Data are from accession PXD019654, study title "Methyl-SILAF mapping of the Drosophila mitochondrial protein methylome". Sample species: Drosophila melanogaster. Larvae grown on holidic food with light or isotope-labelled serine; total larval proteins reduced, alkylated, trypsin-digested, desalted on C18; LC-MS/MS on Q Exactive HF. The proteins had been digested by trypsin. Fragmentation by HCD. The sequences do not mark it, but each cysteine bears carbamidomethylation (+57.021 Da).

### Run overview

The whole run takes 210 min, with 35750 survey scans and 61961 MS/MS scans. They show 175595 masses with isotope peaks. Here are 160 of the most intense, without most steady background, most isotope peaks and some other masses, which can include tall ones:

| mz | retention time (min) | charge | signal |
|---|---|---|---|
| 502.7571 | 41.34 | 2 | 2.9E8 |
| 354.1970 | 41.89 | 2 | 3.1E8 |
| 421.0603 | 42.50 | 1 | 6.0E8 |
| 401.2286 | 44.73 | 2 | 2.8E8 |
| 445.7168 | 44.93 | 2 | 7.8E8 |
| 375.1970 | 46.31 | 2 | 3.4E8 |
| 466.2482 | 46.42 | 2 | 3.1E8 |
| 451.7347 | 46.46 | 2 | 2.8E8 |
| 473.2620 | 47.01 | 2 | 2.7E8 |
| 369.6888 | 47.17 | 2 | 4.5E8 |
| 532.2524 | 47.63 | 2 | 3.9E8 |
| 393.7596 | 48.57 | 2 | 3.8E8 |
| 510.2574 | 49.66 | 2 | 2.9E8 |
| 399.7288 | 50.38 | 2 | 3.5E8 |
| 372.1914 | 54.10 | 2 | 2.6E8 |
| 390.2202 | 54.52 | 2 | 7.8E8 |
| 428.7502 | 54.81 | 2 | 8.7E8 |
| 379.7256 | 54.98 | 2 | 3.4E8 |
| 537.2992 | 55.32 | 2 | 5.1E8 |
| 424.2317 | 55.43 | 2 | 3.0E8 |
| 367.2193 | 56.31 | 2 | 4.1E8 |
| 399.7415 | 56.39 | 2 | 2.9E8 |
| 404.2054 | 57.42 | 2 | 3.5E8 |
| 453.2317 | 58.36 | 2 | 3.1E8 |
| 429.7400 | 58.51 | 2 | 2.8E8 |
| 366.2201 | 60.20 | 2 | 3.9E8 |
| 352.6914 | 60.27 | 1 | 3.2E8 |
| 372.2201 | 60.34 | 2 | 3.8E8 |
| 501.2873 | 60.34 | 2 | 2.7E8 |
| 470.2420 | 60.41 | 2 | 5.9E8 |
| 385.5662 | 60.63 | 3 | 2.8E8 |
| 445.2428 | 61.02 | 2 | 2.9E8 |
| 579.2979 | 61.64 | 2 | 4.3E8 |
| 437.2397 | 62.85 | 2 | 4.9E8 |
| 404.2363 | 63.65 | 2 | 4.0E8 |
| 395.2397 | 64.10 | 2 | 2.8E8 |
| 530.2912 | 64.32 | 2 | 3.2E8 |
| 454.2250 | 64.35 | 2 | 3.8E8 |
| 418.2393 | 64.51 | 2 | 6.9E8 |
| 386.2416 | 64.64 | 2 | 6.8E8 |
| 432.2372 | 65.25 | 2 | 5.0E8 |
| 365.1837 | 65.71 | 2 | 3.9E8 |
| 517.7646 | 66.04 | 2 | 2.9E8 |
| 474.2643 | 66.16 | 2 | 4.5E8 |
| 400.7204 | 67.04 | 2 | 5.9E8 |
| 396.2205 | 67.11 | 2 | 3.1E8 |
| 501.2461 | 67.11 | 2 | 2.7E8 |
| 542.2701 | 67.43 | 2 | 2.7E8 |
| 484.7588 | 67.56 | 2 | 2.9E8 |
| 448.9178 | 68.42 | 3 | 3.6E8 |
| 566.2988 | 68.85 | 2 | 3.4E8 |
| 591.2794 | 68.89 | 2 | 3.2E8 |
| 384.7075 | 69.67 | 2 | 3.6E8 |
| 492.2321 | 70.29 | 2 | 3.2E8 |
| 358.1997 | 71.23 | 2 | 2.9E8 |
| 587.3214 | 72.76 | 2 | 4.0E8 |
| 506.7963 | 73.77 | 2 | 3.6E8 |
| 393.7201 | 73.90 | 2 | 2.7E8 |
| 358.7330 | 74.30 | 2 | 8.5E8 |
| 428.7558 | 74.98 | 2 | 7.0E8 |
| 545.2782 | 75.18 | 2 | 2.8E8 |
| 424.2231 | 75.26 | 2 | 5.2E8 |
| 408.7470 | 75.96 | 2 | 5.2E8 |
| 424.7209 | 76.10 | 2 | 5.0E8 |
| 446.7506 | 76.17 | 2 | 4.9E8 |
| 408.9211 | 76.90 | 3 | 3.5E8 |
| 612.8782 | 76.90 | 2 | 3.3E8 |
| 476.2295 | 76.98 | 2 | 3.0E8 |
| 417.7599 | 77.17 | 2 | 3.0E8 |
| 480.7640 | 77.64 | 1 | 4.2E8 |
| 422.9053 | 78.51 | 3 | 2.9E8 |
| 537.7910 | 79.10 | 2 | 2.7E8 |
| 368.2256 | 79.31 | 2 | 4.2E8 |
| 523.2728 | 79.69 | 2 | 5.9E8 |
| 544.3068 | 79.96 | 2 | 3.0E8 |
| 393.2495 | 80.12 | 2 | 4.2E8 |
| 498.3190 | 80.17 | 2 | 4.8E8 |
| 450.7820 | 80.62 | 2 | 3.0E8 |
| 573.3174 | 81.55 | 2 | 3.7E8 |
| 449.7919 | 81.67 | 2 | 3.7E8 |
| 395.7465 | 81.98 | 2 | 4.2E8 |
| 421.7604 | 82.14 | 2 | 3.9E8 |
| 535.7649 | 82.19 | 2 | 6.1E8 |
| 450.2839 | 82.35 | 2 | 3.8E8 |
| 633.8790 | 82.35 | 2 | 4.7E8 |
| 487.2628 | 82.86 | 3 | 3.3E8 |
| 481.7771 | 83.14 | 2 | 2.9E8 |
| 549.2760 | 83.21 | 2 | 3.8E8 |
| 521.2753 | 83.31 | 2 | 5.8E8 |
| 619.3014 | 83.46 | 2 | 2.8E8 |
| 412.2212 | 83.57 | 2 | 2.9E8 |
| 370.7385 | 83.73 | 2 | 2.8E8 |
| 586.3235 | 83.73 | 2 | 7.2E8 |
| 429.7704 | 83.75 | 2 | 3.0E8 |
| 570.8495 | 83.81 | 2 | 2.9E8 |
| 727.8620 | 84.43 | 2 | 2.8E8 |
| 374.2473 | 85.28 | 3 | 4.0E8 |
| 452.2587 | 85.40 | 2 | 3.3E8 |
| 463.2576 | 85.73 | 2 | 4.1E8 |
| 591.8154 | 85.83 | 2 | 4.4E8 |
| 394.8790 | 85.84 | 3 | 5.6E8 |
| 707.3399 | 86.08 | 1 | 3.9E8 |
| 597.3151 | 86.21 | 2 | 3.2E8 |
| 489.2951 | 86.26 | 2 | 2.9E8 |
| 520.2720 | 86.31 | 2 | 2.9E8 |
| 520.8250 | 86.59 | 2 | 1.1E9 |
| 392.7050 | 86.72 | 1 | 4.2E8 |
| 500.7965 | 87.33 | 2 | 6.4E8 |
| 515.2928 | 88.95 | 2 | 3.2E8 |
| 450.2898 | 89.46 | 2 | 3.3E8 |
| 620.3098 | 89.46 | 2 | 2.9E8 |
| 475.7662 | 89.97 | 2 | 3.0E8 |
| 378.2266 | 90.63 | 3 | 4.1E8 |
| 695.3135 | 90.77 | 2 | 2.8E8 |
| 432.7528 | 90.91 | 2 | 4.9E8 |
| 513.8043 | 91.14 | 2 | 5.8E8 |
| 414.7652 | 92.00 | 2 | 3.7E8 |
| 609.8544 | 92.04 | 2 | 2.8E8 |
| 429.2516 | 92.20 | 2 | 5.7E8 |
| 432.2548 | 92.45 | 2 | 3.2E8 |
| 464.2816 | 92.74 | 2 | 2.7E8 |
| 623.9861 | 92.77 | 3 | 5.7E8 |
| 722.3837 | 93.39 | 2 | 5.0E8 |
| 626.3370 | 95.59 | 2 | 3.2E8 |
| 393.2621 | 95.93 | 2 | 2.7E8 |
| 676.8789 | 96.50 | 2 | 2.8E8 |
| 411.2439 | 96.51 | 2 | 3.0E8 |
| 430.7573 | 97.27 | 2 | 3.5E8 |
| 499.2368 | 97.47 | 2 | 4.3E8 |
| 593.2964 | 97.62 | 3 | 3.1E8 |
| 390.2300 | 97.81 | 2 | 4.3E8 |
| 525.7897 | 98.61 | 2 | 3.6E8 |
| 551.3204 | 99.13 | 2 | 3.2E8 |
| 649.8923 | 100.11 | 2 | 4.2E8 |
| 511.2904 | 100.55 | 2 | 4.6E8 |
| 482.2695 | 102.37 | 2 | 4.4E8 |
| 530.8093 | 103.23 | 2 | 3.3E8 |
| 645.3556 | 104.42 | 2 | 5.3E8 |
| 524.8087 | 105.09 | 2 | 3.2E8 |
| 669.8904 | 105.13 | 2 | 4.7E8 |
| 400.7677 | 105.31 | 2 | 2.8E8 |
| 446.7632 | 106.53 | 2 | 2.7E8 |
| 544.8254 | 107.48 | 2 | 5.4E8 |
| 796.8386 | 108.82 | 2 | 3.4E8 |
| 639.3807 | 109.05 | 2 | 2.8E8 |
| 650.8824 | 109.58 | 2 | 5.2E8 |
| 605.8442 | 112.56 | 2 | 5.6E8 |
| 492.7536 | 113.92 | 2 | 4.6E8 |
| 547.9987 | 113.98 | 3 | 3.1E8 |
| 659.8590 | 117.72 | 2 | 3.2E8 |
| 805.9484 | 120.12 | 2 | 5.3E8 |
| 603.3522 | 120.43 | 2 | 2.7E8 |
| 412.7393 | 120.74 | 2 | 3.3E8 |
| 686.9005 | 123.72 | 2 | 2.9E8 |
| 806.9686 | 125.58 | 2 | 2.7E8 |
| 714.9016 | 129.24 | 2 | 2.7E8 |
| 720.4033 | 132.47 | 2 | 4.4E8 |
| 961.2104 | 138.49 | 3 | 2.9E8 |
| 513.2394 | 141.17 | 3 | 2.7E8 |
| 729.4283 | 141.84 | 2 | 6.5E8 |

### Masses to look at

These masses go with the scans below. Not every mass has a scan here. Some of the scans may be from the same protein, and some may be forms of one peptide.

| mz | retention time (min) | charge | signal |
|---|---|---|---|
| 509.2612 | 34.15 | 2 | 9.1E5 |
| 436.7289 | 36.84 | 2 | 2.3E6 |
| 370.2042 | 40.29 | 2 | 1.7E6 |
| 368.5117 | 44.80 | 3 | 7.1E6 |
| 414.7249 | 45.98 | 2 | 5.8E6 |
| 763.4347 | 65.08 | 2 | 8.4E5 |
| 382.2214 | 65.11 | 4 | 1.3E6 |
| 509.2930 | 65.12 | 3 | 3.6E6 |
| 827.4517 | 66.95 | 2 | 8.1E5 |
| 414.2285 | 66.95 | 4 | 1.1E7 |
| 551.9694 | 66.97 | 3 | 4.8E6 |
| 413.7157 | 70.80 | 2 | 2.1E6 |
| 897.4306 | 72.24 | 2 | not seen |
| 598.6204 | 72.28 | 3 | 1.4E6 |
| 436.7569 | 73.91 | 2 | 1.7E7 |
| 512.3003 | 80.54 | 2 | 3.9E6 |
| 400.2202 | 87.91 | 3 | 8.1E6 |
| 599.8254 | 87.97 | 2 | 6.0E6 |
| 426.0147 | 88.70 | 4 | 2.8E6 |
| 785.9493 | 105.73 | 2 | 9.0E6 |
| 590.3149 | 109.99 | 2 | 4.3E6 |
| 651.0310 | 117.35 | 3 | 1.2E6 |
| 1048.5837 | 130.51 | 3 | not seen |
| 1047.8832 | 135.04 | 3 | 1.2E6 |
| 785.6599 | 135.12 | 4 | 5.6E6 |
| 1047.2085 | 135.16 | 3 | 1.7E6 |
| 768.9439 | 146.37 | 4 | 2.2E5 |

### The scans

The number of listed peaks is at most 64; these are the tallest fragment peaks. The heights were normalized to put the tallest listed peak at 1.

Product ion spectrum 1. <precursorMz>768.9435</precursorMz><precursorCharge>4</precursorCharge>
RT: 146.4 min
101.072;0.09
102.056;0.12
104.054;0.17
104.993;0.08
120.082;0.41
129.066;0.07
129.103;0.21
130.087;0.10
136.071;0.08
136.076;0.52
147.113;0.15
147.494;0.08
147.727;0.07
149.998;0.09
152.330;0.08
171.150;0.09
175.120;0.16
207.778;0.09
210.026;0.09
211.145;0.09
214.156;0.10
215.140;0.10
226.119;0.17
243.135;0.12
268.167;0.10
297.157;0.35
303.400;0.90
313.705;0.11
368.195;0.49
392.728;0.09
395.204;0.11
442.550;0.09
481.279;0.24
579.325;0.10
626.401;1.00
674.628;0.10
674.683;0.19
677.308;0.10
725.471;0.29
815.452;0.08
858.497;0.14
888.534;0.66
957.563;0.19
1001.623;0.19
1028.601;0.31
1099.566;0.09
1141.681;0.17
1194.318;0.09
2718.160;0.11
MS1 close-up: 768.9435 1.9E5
ID: VKRFPEVELCTVLGALEQLYVPIQLR with an M+2 precursor, probability 60%
Peak labels:
mz,ion
101.072,Imm-Q
102.056,Imm-E
120.082,Imm-F
136.076,Imm-Y
175.120,y1
211.145,b2-NH3
313.705,y5^2
626.401,y5
725.471,y6
888.534,y7
1001.623,y8

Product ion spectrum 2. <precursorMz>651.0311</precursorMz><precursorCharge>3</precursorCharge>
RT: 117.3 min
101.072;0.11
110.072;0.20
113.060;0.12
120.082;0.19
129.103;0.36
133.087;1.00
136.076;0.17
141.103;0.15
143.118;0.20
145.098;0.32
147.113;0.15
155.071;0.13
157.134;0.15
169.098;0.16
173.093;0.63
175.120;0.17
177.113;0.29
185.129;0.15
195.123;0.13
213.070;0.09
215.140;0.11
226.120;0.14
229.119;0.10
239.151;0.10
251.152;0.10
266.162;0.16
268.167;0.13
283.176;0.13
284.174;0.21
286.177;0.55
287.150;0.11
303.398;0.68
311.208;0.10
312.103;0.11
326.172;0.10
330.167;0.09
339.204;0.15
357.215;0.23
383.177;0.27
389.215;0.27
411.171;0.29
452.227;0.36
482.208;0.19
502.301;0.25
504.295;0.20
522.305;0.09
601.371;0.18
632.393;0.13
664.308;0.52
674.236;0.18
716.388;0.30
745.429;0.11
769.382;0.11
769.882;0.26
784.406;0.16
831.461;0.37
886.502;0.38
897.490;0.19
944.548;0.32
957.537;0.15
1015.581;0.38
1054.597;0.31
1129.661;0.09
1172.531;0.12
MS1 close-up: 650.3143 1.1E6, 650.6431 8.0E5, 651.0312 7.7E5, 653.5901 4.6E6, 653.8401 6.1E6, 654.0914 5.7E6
ID: LKDPICGLPAGIDGNGLIK, probability 99%
Peak labels:
mz,ion
129.103,y1-H2O
147.113,y1
339.204,b3-H2O
357.215,b3
601.371,y6
784.406,b7
886.502,y9
897.490,b8
957.537,y10
1054.597,y11

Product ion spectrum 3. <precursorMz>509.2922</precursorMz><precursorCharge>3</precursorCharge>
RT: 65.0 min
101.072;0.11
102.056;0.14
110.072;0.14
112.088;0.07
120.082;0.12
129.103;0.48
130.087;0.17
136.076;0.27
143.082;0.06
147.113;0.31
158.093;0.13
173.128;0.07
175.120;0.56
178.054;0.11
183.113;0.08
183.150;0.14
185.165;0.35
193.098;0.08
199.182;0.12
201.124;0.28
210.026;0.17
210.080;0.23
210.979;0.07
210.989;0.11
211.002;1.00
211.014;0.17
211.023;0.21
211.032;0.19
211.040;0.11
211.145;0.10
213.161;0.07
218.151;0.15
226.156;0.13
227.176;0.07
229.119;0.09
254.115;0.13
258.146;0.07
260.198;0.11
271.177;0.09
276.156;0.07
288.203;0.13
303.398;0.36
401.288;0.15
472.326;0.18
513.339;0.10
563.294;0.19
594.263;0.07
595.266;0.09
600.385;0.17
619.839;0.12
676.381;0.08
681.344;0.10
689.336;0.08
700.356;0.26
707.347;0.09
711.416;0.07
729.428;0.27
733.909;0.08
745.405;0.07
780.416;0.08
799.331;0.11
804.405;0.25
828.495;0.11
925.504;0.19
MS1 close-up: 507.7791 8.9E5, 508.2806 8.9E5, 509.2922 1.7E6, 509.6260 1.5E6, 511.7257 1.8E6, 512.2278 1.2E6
ID: RRQEQVEQAILR, probability 99%
Peak labels:
mz,ion
101.072,Imm-Q
102.056,Imm-E
112.088,Imm-R-NH3
158.093,y1-NH3
175.120,y1
271.177,y2-NH3
288.203,y2
401.288,y3
472.326,y4
563.294,b9^2
600.385,y5
619.839,b10^2
676.381,b11^2
681.344,b5-NH3
711.416,y6-H2O
729.428,y6
780.416,b6-NH3
828.495,y7

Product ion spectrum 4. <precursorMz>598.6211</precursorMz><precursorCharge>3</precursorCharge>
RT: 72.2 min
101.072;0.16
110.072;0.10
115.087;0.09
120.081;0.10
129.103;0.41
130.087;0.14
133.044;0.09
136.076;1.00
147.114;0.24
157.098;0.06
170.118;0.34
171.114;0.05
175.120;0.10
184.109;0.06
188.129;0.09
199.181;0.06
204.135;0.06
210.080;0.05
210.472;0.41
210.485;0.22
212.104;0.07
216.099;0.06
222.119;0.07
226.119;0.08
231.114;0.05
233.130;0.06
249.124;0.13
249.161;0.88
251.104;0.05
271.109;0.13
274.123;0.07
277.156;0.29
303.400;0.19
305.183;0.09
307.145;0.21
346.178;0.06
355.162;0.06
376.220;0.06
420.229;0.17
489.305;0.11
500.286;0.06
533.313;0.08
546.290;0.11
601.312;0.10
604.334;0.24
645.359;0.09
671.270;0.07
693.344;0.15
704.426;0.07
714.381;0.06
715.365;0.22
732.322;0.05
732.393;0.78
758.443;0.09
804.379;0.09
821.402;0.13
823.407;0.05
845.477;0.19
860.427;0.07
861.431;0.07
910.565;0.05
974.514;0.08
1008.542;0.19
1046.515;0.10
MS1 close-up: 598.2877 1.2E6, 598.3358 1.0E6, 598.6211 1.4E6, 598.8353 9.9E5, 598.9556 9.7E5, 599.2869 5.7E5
ID: NPYEKDPQQCILCK with an M+1 precursor, probability 99%
Peak labels:
mz,ion
101.072,Imm-Q
129.103,y1-H2O
130.087,y1-NH3
133.044,Imm-C(cam)
136.076,Imm-Y
147.114,y1
184.109,a2
212.104,b2
307.145,y2
420.229,y3
533.313,y4
693.344,y5
804.379,y6-NH3
821.402,y6
1046.515,y8

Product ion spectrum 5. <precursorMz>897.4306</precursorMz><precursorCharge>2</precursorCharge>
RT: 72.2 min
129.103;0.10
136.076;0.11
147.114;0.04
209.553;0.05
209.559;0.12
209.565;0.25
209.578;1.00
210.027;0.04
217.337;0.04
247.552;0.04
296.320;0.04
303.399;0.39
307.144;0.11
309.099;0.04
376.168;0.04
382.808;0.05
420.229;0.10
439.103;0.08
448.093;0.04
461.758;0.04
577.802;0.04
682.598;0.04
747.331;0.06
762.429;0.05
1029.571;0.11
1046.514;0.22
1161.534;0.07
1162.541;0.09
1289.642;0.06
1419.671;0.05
ID: NPYEKDPQQCILCK with an M+1 precursor, probability 90%
Peak labels:
mz,ion
129.103,y1-H2O
136.076,Imm-Y
147.114,y1
307.144,y2
420.229,y3
747.331,b6
1046.514,y8
1161.534,y9
1162.541,y9 M+1
1289.642,y10

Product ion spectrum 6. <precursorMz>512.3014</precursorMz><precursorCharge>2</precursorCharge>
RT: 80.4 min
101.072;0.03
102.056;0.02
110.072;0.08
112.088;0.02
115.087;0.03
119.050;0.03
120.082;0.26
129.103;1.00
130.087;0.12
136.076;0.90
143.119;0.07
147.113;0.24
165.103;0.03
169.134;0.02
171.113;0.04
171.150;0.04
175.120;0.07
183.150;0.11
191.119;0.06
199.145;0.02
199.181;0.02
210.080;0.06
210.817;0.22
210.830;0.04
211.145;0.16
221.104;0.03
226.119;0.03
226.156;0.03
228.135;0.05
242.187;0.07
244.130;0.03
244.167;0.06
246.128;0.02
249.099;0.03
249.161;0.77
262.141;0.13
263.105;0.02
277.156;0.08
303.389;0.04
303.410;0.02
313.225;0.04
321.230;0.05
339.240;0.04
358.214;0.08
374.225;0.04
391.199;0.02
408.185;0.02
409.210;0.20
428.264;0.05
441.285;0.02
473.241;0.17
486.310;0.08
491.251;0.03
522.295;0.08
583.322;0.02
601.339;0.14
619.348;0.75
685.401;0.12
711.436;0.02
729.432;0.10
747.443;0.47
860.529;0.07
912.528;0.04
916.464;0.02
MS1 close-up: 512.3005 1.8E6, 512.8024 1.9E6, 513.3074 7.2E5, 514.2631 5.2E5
ID: YIKPLFDK, probability 99%
Peak labels:
mz,ion
120.082,Imm-F
129.103,y1-H2O
130.087,y1-NH3
136.076,Imm-Y
147.113,y1
183.150,internal-PL-CO
211.145,internal-PL
226.156,internal-KP
242.187,internal-IK
244.130,y2-H2O
249.161,a2
262.141,y2
263.105,internal-FD
277.156,b2
339.240,internal-IKP
358.214,internal-PLF
374.225,y6^2
391.199,y3-H2O
409.210,y3
473.241,internal-PLFD
486.310,internal-KPLF
522.295,y4
601.339,y5-H2O
619.348,y5
729.432,y6-H2O
747.443,y6
860.529,y7

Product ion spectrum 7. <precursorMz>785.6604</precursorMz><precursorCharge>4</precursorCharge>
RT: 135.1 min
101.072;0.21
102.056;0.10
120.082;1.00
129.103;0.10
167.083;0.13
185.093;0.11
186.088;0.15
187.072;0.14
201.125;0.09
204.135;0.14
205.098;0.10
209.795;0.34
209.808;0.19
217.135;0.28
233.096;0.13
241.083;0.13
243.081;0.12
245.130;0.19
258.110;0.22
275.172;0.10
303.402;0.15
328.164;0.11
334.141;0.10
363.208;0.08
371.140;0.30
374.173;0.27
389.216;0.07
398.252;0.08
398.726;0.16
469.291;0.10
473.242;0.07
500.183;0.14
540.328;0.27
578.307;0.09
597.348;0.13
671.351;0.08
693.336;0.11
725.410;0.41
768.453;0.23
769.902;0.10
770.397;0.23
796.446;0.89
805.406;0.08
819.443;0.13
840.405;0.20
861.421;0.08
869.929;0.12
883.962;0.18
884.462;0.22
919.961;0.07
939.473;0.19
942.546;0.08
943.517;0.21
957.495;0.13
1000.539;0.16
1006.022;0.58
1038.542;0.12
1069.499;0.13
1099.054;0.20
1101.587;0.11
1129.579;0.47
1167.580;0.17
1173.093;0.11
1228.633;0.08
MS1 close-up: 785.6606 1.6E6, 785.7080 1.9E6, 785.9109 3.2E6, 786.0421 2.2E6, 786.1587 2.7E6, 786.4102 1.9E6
ID: RLQAAGQAFGEPFEVSILRPSDFSFNAGK, probability 99%
Peak labels:
mz,ion
101.072,Imm-Q
102.056,Imm-E
120.082,Imm-F
129.103,y1-H2O
167.083,internal-PS-H2O
185.093,internal-PS
186.088,internal-GQ
187.072,internal-GE
201.125,internal-SI
204.135,y2
205.098,internal-FG
217.135,internal-PF-CO
245.130,internal-PF
275.172,y3
328.164,internal-QAAG
334.141,internal-FGE
363.208,b7^2
374.173,internal-EPF
389.216,y4
398.252,b3
398.726,b8^2
469.291,b4
473.242,internal-PFEV
540.328,b5
597.348,b6
725.410,b7
768.453,a8
769.902,y14^2
796.446,b8
819.443,y15^2
883.962,y16^2
884.462,y16^2 M+1
943.517,b9
957.495,y17^2
1000.539,b10
1006.022,y18^2
1069.499,y10
1099.054,y20^2
1101.587,a11
1129.579,b11

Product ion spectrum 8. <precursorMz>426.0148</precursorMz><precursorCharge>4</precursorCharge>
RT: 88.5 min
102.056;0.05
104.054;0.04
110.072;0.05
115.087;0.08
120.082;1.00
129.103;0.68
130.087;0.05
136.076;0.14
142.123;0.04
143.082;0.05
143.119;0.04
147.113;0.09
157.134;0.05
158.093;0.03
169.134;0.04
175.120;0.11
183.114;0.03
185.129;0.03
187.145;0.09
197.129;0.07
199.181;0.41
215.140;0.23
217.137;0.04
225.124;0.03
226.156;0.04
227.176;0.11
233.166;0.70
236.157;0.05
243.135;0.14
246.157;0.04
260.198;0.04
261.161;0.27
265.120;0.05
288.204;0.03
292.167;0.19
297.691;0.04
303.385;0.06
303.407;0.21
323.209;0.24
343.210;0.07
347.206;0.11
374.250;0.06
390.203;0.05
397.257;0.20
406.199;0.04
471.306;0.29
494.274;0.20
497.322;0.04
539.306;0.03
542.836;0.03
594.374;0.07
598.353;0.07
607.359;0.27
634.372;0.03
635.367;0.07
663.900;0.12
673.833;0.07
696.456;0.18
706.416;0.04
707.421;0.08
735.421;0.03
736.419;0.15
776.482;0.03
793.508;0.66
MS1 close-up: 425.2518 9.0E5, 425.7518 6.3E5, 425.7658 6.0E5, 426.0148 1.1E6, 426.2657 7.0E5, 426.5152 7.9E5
ID: IIFLEYKPPKPARK with an M+1 precursor, probability 99%
Peak labels:
mz,ion
102.056,Imm-E
120.082,Imm-F
129.103,y1-H2O
130.087,y1-NH3
136.076,Imm-Y
147.113,y1
199.181,a2
215.140,internal-LE-CO
225.124,internal-LE-H2O
226.156,internal-KP
227.176,b2
233.166,internal-IF-CO
236.157,y4^2
243.135,internal-LE
261.161,internal-IF
292.167,internal-YK
323.209,internal-KPP
390.203,internal-FLE
397.257,y7^2
406.199,internal-LEY
471.306,y4
542.836,y9^2
607.359,y10^2
663.900,b11^2
696.456,y6
776.482,y7-NH3
793.508,y7

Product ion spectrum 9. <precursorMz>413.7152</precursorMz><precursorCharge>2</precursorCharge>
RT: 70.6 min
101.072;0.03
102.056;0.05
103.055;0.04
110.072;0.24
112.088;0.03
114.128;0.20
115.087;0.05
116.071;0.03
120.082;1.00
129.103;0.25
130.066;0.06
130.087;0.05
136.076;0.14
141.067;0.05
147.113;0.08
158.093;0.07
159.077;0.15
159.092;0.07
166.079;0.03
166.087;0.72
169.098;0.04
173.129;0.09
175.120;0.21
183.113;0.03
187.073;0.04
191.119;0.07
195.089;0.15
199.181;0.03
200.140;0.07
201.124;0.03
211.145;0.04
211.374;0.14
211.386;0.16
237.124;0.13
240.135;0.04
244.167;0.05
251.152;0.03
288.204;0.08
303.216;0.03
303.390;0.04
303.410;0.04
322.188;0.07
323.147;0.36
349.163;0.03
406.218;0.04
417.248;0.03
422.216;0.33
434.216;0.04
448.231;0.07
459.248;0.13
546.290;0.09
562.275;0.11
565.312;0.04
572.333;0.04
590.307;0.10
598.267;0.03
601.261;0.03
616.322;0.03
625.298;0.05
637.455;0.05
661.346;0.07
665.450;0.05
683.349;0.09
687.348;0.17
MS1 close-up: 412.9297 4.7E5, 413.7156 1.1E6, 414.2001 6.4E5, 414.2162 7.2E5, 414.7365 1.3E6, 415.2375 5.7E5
ID: GHQVPAAF, probability 95%
Peak labels:
mz,ion
101.072,Imm-Q
110.072,Imm-H
120.082,Imm-F
166.087,y1
169.098,internal-PA
195.089,b2
237.124,y2
240.135,internal-PAA
323.147,b3
422.216,b4
590.307,b6
661.346,b7

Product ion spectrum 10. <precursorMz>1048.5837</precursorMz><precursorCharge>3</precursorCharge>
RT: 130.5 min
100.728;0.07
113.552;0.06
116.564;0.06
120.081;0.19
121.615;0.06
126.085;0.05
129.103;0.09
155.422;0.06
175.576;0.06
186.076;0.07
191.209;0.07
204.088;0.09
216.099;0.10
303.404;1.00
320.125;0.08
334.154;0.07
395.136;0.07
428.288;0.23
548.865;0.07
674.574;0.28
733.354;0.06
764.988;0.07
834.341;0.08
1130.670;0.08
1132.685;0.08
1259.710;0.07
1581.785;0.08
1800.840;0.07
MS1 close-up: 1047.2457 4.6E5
ID: none found

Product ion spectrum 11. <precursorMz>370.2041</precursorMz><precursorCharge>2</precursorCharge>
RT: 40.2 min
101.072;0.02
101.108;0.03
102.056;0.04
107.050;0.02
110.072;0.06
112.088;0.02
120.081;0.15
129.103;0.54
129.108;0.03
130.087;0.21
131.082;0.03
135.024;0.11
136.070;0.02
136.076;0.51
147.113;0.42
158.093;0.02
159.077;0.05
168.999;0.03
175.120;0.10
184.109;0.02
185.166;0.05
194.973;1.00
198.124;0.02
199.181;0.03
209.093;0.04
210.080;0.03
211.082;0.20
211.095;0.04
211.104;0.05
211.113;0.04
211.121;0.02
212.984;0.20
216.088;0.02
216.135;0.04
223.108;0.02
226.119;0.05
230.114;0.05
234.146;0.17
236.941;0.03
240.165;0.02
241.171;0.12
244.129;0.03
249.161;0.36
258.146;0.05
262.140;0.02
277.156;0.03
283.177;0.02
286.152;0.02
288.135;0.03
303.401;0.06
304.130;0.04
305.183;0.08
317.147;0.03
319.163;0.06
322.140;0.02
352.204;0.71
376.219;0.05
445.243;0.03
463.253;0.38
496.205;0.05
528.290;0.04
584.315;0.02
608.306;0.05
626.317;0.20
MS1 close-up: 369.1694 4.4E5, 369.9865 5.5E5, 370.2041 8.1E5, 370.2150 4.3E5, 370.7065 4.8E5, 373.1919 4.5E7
ID: no peptide assigned

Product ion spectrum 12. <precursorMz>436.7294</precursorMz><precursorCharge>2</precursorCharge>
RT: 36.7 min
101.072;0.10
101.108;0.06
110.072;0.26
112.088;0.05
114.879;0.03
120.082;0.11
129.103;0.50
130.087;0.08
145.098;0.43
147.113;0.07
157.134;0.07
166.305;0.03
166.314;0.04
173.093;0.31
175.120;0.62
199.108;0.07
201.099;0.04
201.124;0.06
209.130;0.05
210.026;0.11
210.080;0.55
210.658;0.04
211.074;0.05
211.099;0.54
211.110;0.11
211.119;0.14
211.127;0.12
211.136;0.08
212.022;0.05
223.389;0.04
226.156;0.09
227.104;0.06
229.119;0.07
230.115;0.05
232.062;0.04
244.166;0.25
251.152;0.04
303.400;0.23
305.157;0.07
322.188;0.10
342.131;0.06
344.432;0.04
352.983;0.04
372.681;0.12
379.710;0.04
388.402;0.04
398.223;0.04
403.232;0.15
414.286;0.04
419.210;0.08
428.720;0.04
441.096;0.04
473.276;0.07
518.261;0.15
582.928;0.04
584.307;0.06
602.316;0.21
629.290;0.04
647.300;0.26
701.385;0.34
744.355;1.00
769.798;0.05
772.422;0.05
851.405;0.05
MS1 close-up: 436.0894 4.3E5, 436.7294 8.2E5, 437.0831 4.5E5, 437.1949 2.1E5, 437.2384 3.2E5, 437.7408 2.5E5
ID: KPEDLDR, probability 99%
Peak labels:
mz,ion
101.108,a1
112.088,Imm-R-NH3
175.120,y1
209.130,b2-NH3
226.156,b2
227.104,b4-NH3^2
342.131,internal-PED
372.681,y6^2
403.232,y3
518.261,y4
629.290,y5-H2O
647.300,y5
744.355,y6
Looks chimeric with: TAVETQPK/2 at m/z 437.24, with y1 147.113, b2 173.093, y2 244.166, y4 473.276, y5 602.316, y6 701.385, y7 772.422

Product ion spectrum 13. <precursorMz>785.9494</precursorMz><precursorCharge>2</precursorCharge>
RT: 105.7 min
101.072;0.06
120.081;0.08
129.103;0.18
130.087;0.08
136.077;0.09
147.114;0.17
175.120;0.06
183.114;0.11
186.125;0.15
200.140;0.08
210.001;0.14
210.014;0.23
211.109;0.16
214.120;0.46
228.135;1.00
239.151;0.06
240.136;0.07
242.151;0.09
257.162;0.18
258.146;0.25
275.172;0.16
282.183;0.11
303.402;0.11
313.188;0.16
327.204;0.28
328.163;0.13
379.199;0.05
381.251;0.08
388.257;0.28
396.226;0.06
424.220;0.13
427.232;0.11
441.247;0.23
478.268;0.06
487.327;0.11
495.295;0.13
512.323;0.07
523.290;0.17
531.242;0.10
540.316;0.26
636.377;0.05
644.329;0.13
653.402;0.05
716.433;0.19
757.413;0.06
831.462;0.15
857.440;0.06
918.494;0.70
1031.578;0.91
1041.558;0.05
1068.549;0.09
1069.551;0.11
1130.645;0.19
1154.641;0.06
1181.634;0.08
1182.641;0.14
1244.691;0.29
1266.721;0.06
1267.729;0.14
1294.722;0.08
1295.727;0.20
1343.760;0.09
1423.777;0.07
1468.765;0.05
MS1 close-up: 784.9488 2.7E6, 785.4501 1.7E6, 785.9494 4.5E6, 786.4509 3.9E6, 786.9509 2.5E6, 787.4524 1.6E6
ID: LNVNVISDTQVLQK, probability 99%
Peak labels:
mz,ion
101.072,Imm-Q
129.103,y1-H2O
130.087,y1-NH3
147.114,y1
186.125,internal-NV-CO
200.140,a2
211.109,b2-NH3
214.120,internal-NV
228.135,b2
242.151,internal-LQ
257.162,y2-H2O
258.146,y2-NH3
275.172,y2
313.188,internal-VNV
327.204,b3
328.163,internal-NVN
388.257,y3
424.220,b4-NH3
427.232,internal-NVNV
441.247,b4
487.327,y4
512.323,a5
523.290,b5-NH3
540.316,b5
636.377,b6-NH3
653.402,b6
716.433,y6
831.462,y7
918.494,y8
1031.578,y9
1130.645,y10
1244.691,y11
1343.760,y12

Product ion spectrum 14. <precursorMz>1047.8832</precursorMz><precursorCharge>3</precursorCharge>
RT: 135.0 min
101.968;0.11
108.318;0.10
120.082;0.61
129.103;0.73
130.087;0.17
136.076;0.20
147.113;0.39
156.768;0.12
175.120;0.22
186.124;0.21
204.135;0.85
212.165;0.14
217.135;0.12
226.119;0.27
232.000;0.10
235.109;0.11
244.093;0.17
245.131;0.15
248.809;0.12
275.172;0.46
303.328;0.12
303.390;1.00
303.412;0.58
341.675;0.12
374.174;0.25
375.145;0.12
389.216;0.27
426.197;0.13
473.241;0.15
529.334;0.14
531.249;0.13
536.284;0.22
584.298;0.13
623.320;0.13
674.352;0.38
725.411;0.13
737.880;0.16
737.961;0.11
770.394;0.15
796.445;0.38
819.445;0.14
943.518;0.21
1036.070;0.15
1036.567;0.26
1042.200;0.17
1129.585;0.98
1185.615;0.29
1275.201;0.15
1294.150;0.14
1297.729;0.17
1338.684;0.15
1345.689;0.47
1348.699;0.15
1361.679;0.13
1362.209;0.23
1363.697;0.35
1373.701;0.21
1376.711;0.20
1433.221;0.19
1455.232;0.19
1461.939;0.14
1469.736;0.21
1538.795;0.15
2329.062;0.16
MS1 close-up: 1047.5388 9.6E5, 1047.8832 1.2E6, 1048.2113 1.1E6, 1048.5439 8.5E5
ID: RLQAAGQAFGEPFEVSILRPSDFSFNAGK with an M+2 precursor, probability 99%
Peak labels:
mz,ion
120.082,Imm-F
129.103,y1-H2O
130.087,y1-NH3
147.113,y1
186.124,y2-H2O
204.135,y2
217.135,internal-PF-CO
235.109,internal-FS
245.131,internal-PF
275.172,y3
374.174,internal-EPF
389.216,y4
473.241,internal-PFEV
536.284,y5
623.320,y6
725.411,b7
770.394,y7
796.445,b8
819.445,y15^2
943.518,b9
1036.070,b19^2
1036.567,b19^2 M+1
1129.585,b11
1185.615,b22^2
1294.150,b24-NH3^2
1338.684,y12
1373.701,b13
1433.221,b26^2
1538.795,y14

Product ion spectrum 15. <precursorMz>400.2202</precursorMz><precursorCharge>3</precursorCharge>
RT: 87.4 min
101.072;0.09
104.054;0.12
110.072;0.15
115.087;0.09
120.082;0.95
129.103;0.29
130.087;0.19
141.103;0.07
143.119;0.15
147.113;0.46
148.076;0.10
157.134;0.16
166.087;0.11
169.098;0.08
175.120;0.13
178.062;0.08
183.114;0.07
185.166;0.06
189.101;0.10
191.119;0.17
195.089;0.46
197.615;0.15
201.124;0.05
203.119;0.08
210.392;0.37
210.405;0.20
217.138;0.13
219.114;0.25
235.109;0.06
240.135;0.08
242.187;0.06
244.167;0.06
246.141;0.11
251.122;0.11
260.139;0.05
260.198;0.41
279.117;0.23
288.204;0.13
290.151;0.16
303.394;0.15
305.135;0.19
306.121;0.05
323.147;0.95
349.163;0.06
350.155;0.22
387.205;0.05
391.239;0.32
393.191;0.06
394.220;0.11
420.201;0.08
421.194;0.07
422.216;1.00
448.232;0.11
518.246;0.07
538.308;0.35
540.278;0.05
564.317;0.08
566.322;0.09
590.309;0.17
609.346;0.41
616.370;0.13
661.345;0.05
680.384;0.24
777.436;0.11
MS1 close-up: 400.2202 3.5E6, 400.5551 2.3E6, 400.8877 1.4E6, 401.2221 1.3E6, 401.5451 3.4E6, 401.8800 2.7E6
Against scan 9, the neutral mass is about 372.22 Da heavier. Recurring here: that scan's b2, b3, b4, b6 and b7. Shifted by that mass: that scan's y1 to 538.308 (y4 here), y2 to 609.346 (y5 here).
ID: GHQVPAAFMIK, probability 99%
Peak labels:
mz,ion
101.072,Imm-Q
104.054,Imm-M
110.072,Imm-H
120.082,Imm-F
129.103,y1-H2O
130.087,y1-NH3
141.103,internal-PA-CO
147.113,y1
169.098,internal-PA
191.119,internal-AF-CO
195.089,b2
219.114,internal-AF
240.135,internal-PAA
242.187,y2-H2O
251.122,internal-FM-CO
260.139,b5^2
260.198,y2
279.117,internal-FM
290.151,internal-AAF
305.135,b3-H2O
306.121,b3-NH3
323.147,b3
350.155,internal-AFM
387.205,internal-PAAF
391.239,y3
394.220,prec-H2O^3
421.194,internal-AAFM
422.216,b4
518.246,internal-PAAFM
538.308,y4
590.309,b6
609.346,y5
661.345,b7
680.384,y6
777.436,y7

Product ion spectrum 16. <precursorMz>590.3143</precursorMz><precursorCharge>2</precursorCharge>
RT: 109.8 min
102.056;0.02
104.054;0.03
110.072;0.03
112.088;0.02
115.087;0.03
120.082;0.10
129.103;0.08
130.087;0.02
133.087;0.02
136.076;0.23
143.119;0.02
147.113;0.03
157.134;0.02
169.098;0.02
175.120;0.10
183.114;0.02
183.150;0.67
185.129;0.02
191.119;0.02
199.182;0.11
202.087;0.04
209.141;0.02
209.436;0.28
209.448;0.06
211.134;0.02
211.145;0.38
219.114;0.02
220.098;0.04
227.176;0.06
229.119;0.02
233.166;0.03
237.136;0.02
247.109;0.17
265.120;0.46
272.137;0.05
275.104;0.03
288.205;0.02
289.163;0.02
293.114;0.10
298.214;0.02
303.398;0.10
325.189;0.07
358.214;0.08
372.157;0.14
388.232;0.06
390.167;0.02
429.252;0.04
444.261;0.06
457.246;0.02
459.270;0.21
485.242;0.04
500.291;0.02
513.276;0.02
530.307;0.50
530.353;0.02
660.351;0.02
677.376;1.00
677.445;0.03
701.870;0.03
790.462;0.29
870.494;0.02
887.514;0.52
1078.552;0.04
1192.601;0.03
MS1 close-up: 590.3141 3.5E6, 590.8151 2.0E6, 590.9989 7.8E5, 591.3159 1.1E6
ID: EYPLFAAVNR, probability 99%
Peak labels:
mz,ion
102.056,a1
112.088,Imm-R-NH3
120.082,Imm-F
136.076,Imm-Y
175.120,y1
183.150,internal-PL-CO
191.119,internal-FA-CO
211.145,internal-PL
219.114,internal-FA
265.120,a2
272.137,y2-NH3
275.104,b2-H2O
289.163,y2
293.114,b2
358.214,internal-PLF
372.157,b3-H2O
388.232,y3
390.167,b3
429.252,internal-PLFA
444.261,y8^2
459.270,y4
485.242,b4-H2O
500.291,internal-PLFAA
513.276,y5-NH3
530.307,y5
660.351,y6-NH3
677.376,y6
790.462,y7
870.494,y8-NH3
887.514,y8

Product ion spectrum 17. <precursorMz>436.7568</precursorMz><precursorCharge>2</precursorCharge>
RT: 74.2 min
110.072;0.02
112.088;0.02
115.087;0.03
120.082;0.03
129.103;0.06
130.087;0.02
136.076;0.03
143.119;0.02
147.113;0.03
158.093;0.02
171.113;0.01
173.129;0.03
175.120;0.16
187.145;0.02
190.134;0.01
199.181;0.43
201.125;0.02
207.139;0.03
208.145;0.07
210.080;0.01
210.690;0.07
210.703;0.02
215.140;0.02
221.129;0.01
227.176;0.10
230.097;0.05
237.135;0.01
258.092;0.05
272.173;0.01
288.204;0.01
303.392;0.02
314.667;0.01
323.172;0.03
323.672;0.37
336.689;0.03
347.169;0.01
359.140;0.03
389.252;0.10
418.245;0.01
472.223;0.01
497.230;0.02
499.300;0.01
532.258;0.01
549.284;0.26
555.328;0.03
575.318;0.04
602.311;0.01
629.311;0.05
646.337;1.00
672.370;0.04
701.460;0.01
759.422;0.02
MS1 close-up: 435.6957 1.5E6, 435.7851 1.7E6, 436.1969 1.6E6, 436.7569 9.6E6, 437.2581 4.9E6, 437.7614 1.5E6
ID: ILPCTLR, probability 99%
Peak labels:
mz,ion
112.088,Imm-R-NH3
158.093,y1-NH3
175.120,y1
187.145,internal-TL-CO
199.181,a2
215.140,internal-TL
227.176,b2
230.097,internal-PC-CO
258.092,internal-PC
288.204,y2
314.667,y5-H2O^2
323.672,y5^2
359.140,internal-PCT
389.252,y3
472.223,internal-LPCT
532.258,y4-NH3
549.284,y4
629.311,y5-NH3
646.337,y5
759.422,y6

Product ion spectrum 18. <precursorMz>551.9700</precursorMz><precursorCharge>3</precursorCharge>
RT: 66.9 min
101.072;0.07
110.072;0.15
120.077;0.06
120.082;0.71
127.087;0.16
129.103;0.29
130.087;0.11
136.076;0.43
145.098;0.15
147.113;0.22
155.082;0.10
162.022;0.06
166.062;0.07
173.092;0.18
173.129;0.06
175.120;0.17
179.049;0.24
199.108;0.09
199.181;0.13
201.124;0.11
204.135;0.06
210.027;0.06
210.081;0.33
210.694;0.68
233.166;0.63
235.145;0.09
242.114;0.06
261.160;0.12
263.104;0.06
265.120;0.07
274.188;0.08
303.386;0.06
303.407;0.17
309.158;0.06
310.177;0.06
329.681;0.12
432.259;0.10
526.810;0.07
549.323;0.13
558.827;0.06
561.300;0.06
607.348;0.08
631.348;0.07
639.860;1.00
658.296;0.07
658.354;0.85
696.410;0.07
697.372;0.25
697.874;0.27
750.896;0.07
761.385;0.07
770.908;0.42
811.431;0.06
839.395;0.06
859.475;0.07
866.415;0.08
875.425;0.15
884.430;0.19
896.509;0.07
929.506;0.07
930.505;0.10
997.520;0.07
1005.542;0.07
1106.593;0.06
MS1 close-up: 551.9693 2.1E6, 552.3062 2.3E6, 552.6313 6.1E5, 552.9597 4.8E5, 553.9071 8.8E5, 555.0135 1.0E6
ID: LFDPERPVRPHKY, probability 99%
Peak labels:
mz,ion
110.072,Imm-H
120.082,Imm-F
136.076,Imm-Y
233.166,a2
261.160,b2
310.177,y2
526.810,y8^2
631.348,y10-NH3^2
639.860,y10^2
697.372,y11^2
697.874,y11^2 M+1
770.908,y12^2
896.509,y7

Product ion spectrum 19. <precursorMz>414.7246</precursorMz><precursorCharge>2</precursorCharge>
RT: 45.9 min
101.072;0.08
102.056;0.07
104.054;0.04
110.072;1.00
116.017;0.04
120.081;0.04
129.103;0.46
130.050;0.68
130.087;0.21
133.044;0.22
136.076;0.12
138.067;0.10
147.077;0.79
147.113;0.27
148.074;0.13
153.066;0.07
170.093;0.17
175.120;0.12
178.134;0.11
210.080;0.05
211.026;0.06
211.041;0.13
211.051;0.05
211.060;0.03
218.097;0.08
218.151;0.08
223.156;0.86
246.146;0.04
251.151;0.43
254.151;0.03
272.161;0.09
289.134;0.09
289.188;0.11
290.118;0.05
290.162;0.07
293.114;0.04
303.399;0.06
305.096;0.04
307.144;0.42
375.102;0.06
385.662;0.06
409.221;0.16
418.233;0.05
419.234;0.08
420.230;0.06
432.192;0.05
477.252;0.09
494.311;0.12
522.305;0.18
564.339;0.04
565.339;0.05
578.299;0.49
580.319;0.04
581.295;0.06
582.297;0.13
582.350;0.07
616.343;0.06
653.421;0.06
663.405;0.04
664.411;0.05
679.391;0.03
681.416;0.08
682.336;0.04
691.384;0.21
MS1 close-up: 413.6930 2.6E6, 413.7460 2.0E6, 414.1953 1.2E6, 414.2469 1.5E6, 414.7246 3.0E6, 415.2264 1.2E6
ID: HITGLCK, probability 99%
Peak labels:
mz,ion
110.072,Imm-H
129.103,y1-H2O
130.087,y1-NH3
133.044,Imm-C(cam)
147.113,y1
223.156,a2
251.151,b2
254.151,internal-ITG-H2O
272.161,internal-ITG
289.134,y2-H2O
290.118,y2-NH3
307.144,y2
409.221,b4
420.230,y3
432.192,internal-TGLC
477.252,y4
494.311,a5
522.305,b5
578.299,y5
682.336,b6
691.384,y6

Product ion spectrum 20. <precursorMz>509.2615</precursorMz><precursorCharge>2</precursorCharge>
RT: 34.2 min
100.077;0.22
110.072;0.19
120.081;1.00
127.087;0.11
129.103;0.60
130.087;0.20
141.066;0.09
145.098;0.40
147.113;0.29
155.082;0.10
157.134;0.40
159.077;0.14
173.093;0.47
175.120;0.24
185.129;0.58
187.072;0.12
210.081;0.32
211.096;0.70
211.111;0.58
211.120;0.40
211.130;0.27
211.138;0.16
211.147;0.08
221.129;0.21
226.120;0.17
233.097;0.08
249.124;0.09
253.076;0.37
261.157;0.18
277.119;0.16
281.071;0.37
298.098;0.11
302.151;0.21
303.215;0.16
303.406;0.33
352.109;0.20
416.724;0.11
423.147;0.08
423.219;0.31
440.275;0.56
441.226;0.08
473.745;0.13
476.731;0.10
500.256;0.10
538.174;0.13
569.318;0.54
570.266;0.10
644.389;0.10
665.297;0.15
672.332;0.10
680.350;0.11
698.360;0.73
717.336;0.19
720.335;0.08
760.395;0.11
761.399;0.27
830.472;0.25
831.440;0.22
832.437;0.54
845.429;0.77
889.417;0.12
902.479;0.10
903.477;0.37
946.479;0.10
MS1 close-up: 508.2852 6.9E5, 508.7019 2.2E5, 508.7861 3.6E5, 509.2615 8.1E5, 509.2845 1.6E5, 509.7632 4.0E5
ID: ATFEEHRK, probability 99%
Peak labels:
mz,ion
110.072,Imm-H
120.081,Imm-F
129.103,y1-H2O
130.087,y1-NH3
145.098,a2
147.113,y1
155.082,b2-H2O
173.093,b2
302.151,b3-H2O
303.215,y2
423.219,y6^2
440.275,y3
473.745,y7^2
500.256,prec-H2O^2
569.318,y4
680.350,y5-H2O
698.360,y5
845.429,y6
946.479,y7

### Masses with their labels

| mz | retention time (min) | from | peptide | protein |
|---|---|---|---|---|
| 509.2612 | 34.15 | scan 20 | ATFEEHRK | Dip-B |
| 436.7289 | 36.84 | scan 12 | KPEDLDR | RE30975p (Q8SYW2) |
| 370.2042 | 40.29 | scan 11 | unknown | - |
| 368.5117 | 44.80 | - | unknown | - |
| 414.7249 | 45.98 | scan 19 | HITGLCK | mRpS18C |
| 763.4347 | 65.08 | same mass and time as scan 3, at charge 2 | RRQEQVEQAILR | mRpS18C |
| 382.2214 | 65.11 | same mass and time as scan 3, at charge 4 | RRQEQVEQAILR | mRpS18C |
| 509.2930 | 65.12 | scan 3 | RRQEQVEQAILR | mRpS18C |
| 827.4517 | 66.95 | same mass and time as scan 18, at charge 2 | LFDPERPVRPHKY | mRpS18C |
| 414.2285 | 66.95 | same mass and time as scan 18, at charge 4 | LFDPERPVRPHKY | mRpS18C |
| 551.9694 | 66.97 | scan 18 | LFDPERPVRPHKY | mRpS18C |
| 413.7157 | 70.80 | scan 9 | GHQVPAAF | Dip-B |
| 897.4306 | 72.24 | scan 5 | NPYEKDPQQCILCK with an M+1 precursor | mRpS18C |
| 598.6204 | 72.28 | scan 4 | NPYEKDPQQCILCK with an M+1 precursor | mRpS18C |
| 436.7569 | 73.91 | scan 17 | ILPCTLR | Dip-B |
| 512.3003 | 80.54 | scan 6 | YIKPLFDK | Dip-B |
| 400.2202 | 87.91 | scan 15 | GHQVPAAFMIK | Dip-B |
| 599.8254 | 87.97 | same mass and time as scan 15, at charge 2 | GHQVPAAFMIK | Dip-B |
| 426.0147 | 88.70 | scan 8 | IIFLEYKPPKPARK with an M+1 precursor | Dip-B |
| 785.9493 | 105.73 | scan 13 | LNVNVISDTQVLQK | Dip-B |
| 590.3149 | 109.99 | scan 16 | EYPLFAAVNR | Dip-B |
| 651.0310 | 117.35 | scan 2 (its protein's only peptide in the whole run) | LKDPICGLPAGIDGNGLIK | IM33 (rests on one peptide) |
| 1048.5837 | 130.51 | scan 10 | unknown | - |
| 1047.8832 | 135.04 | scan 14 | RLQAAGQAFGEPFEVSILRPSDFSFNAGK with an M+2 precursor | Dip-B |
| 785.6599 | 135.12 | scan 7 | RLQAAGQAFGEPFEVSILRPSDFSFNAGK | Dip-B |
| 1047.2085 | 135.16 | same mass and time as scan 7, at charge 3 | RLQAAGQAFGEPFEVSILRPSDFSFNAGK | Dip-B |
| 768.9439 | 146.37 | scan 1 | VKRFPEVELCTVLGALEQLYVPIQLR with an M+2 precursor (uncertain) | Dip-B, if the peptide is right |

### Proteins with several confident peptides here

- Scans 3, 4, 5, 18 and 19: 4 peptides of GEO10172p1 (mRpS18C, Q9VA81). These scans cover residues 47-60, 88-106 and 128-140 of its 140 residues.
- Scans 6, 7, 8, 9, 13, 14, 15, 16, 17 and 20: 9 peptides of Dipeptidase B, isoform A (Dip-B, Q9VFQ9). These scans cover residues 6-12, 39-46, 193-224, 236-249, 402-430 and 450-460 of its 508 residues. Scan 1 may belong here too.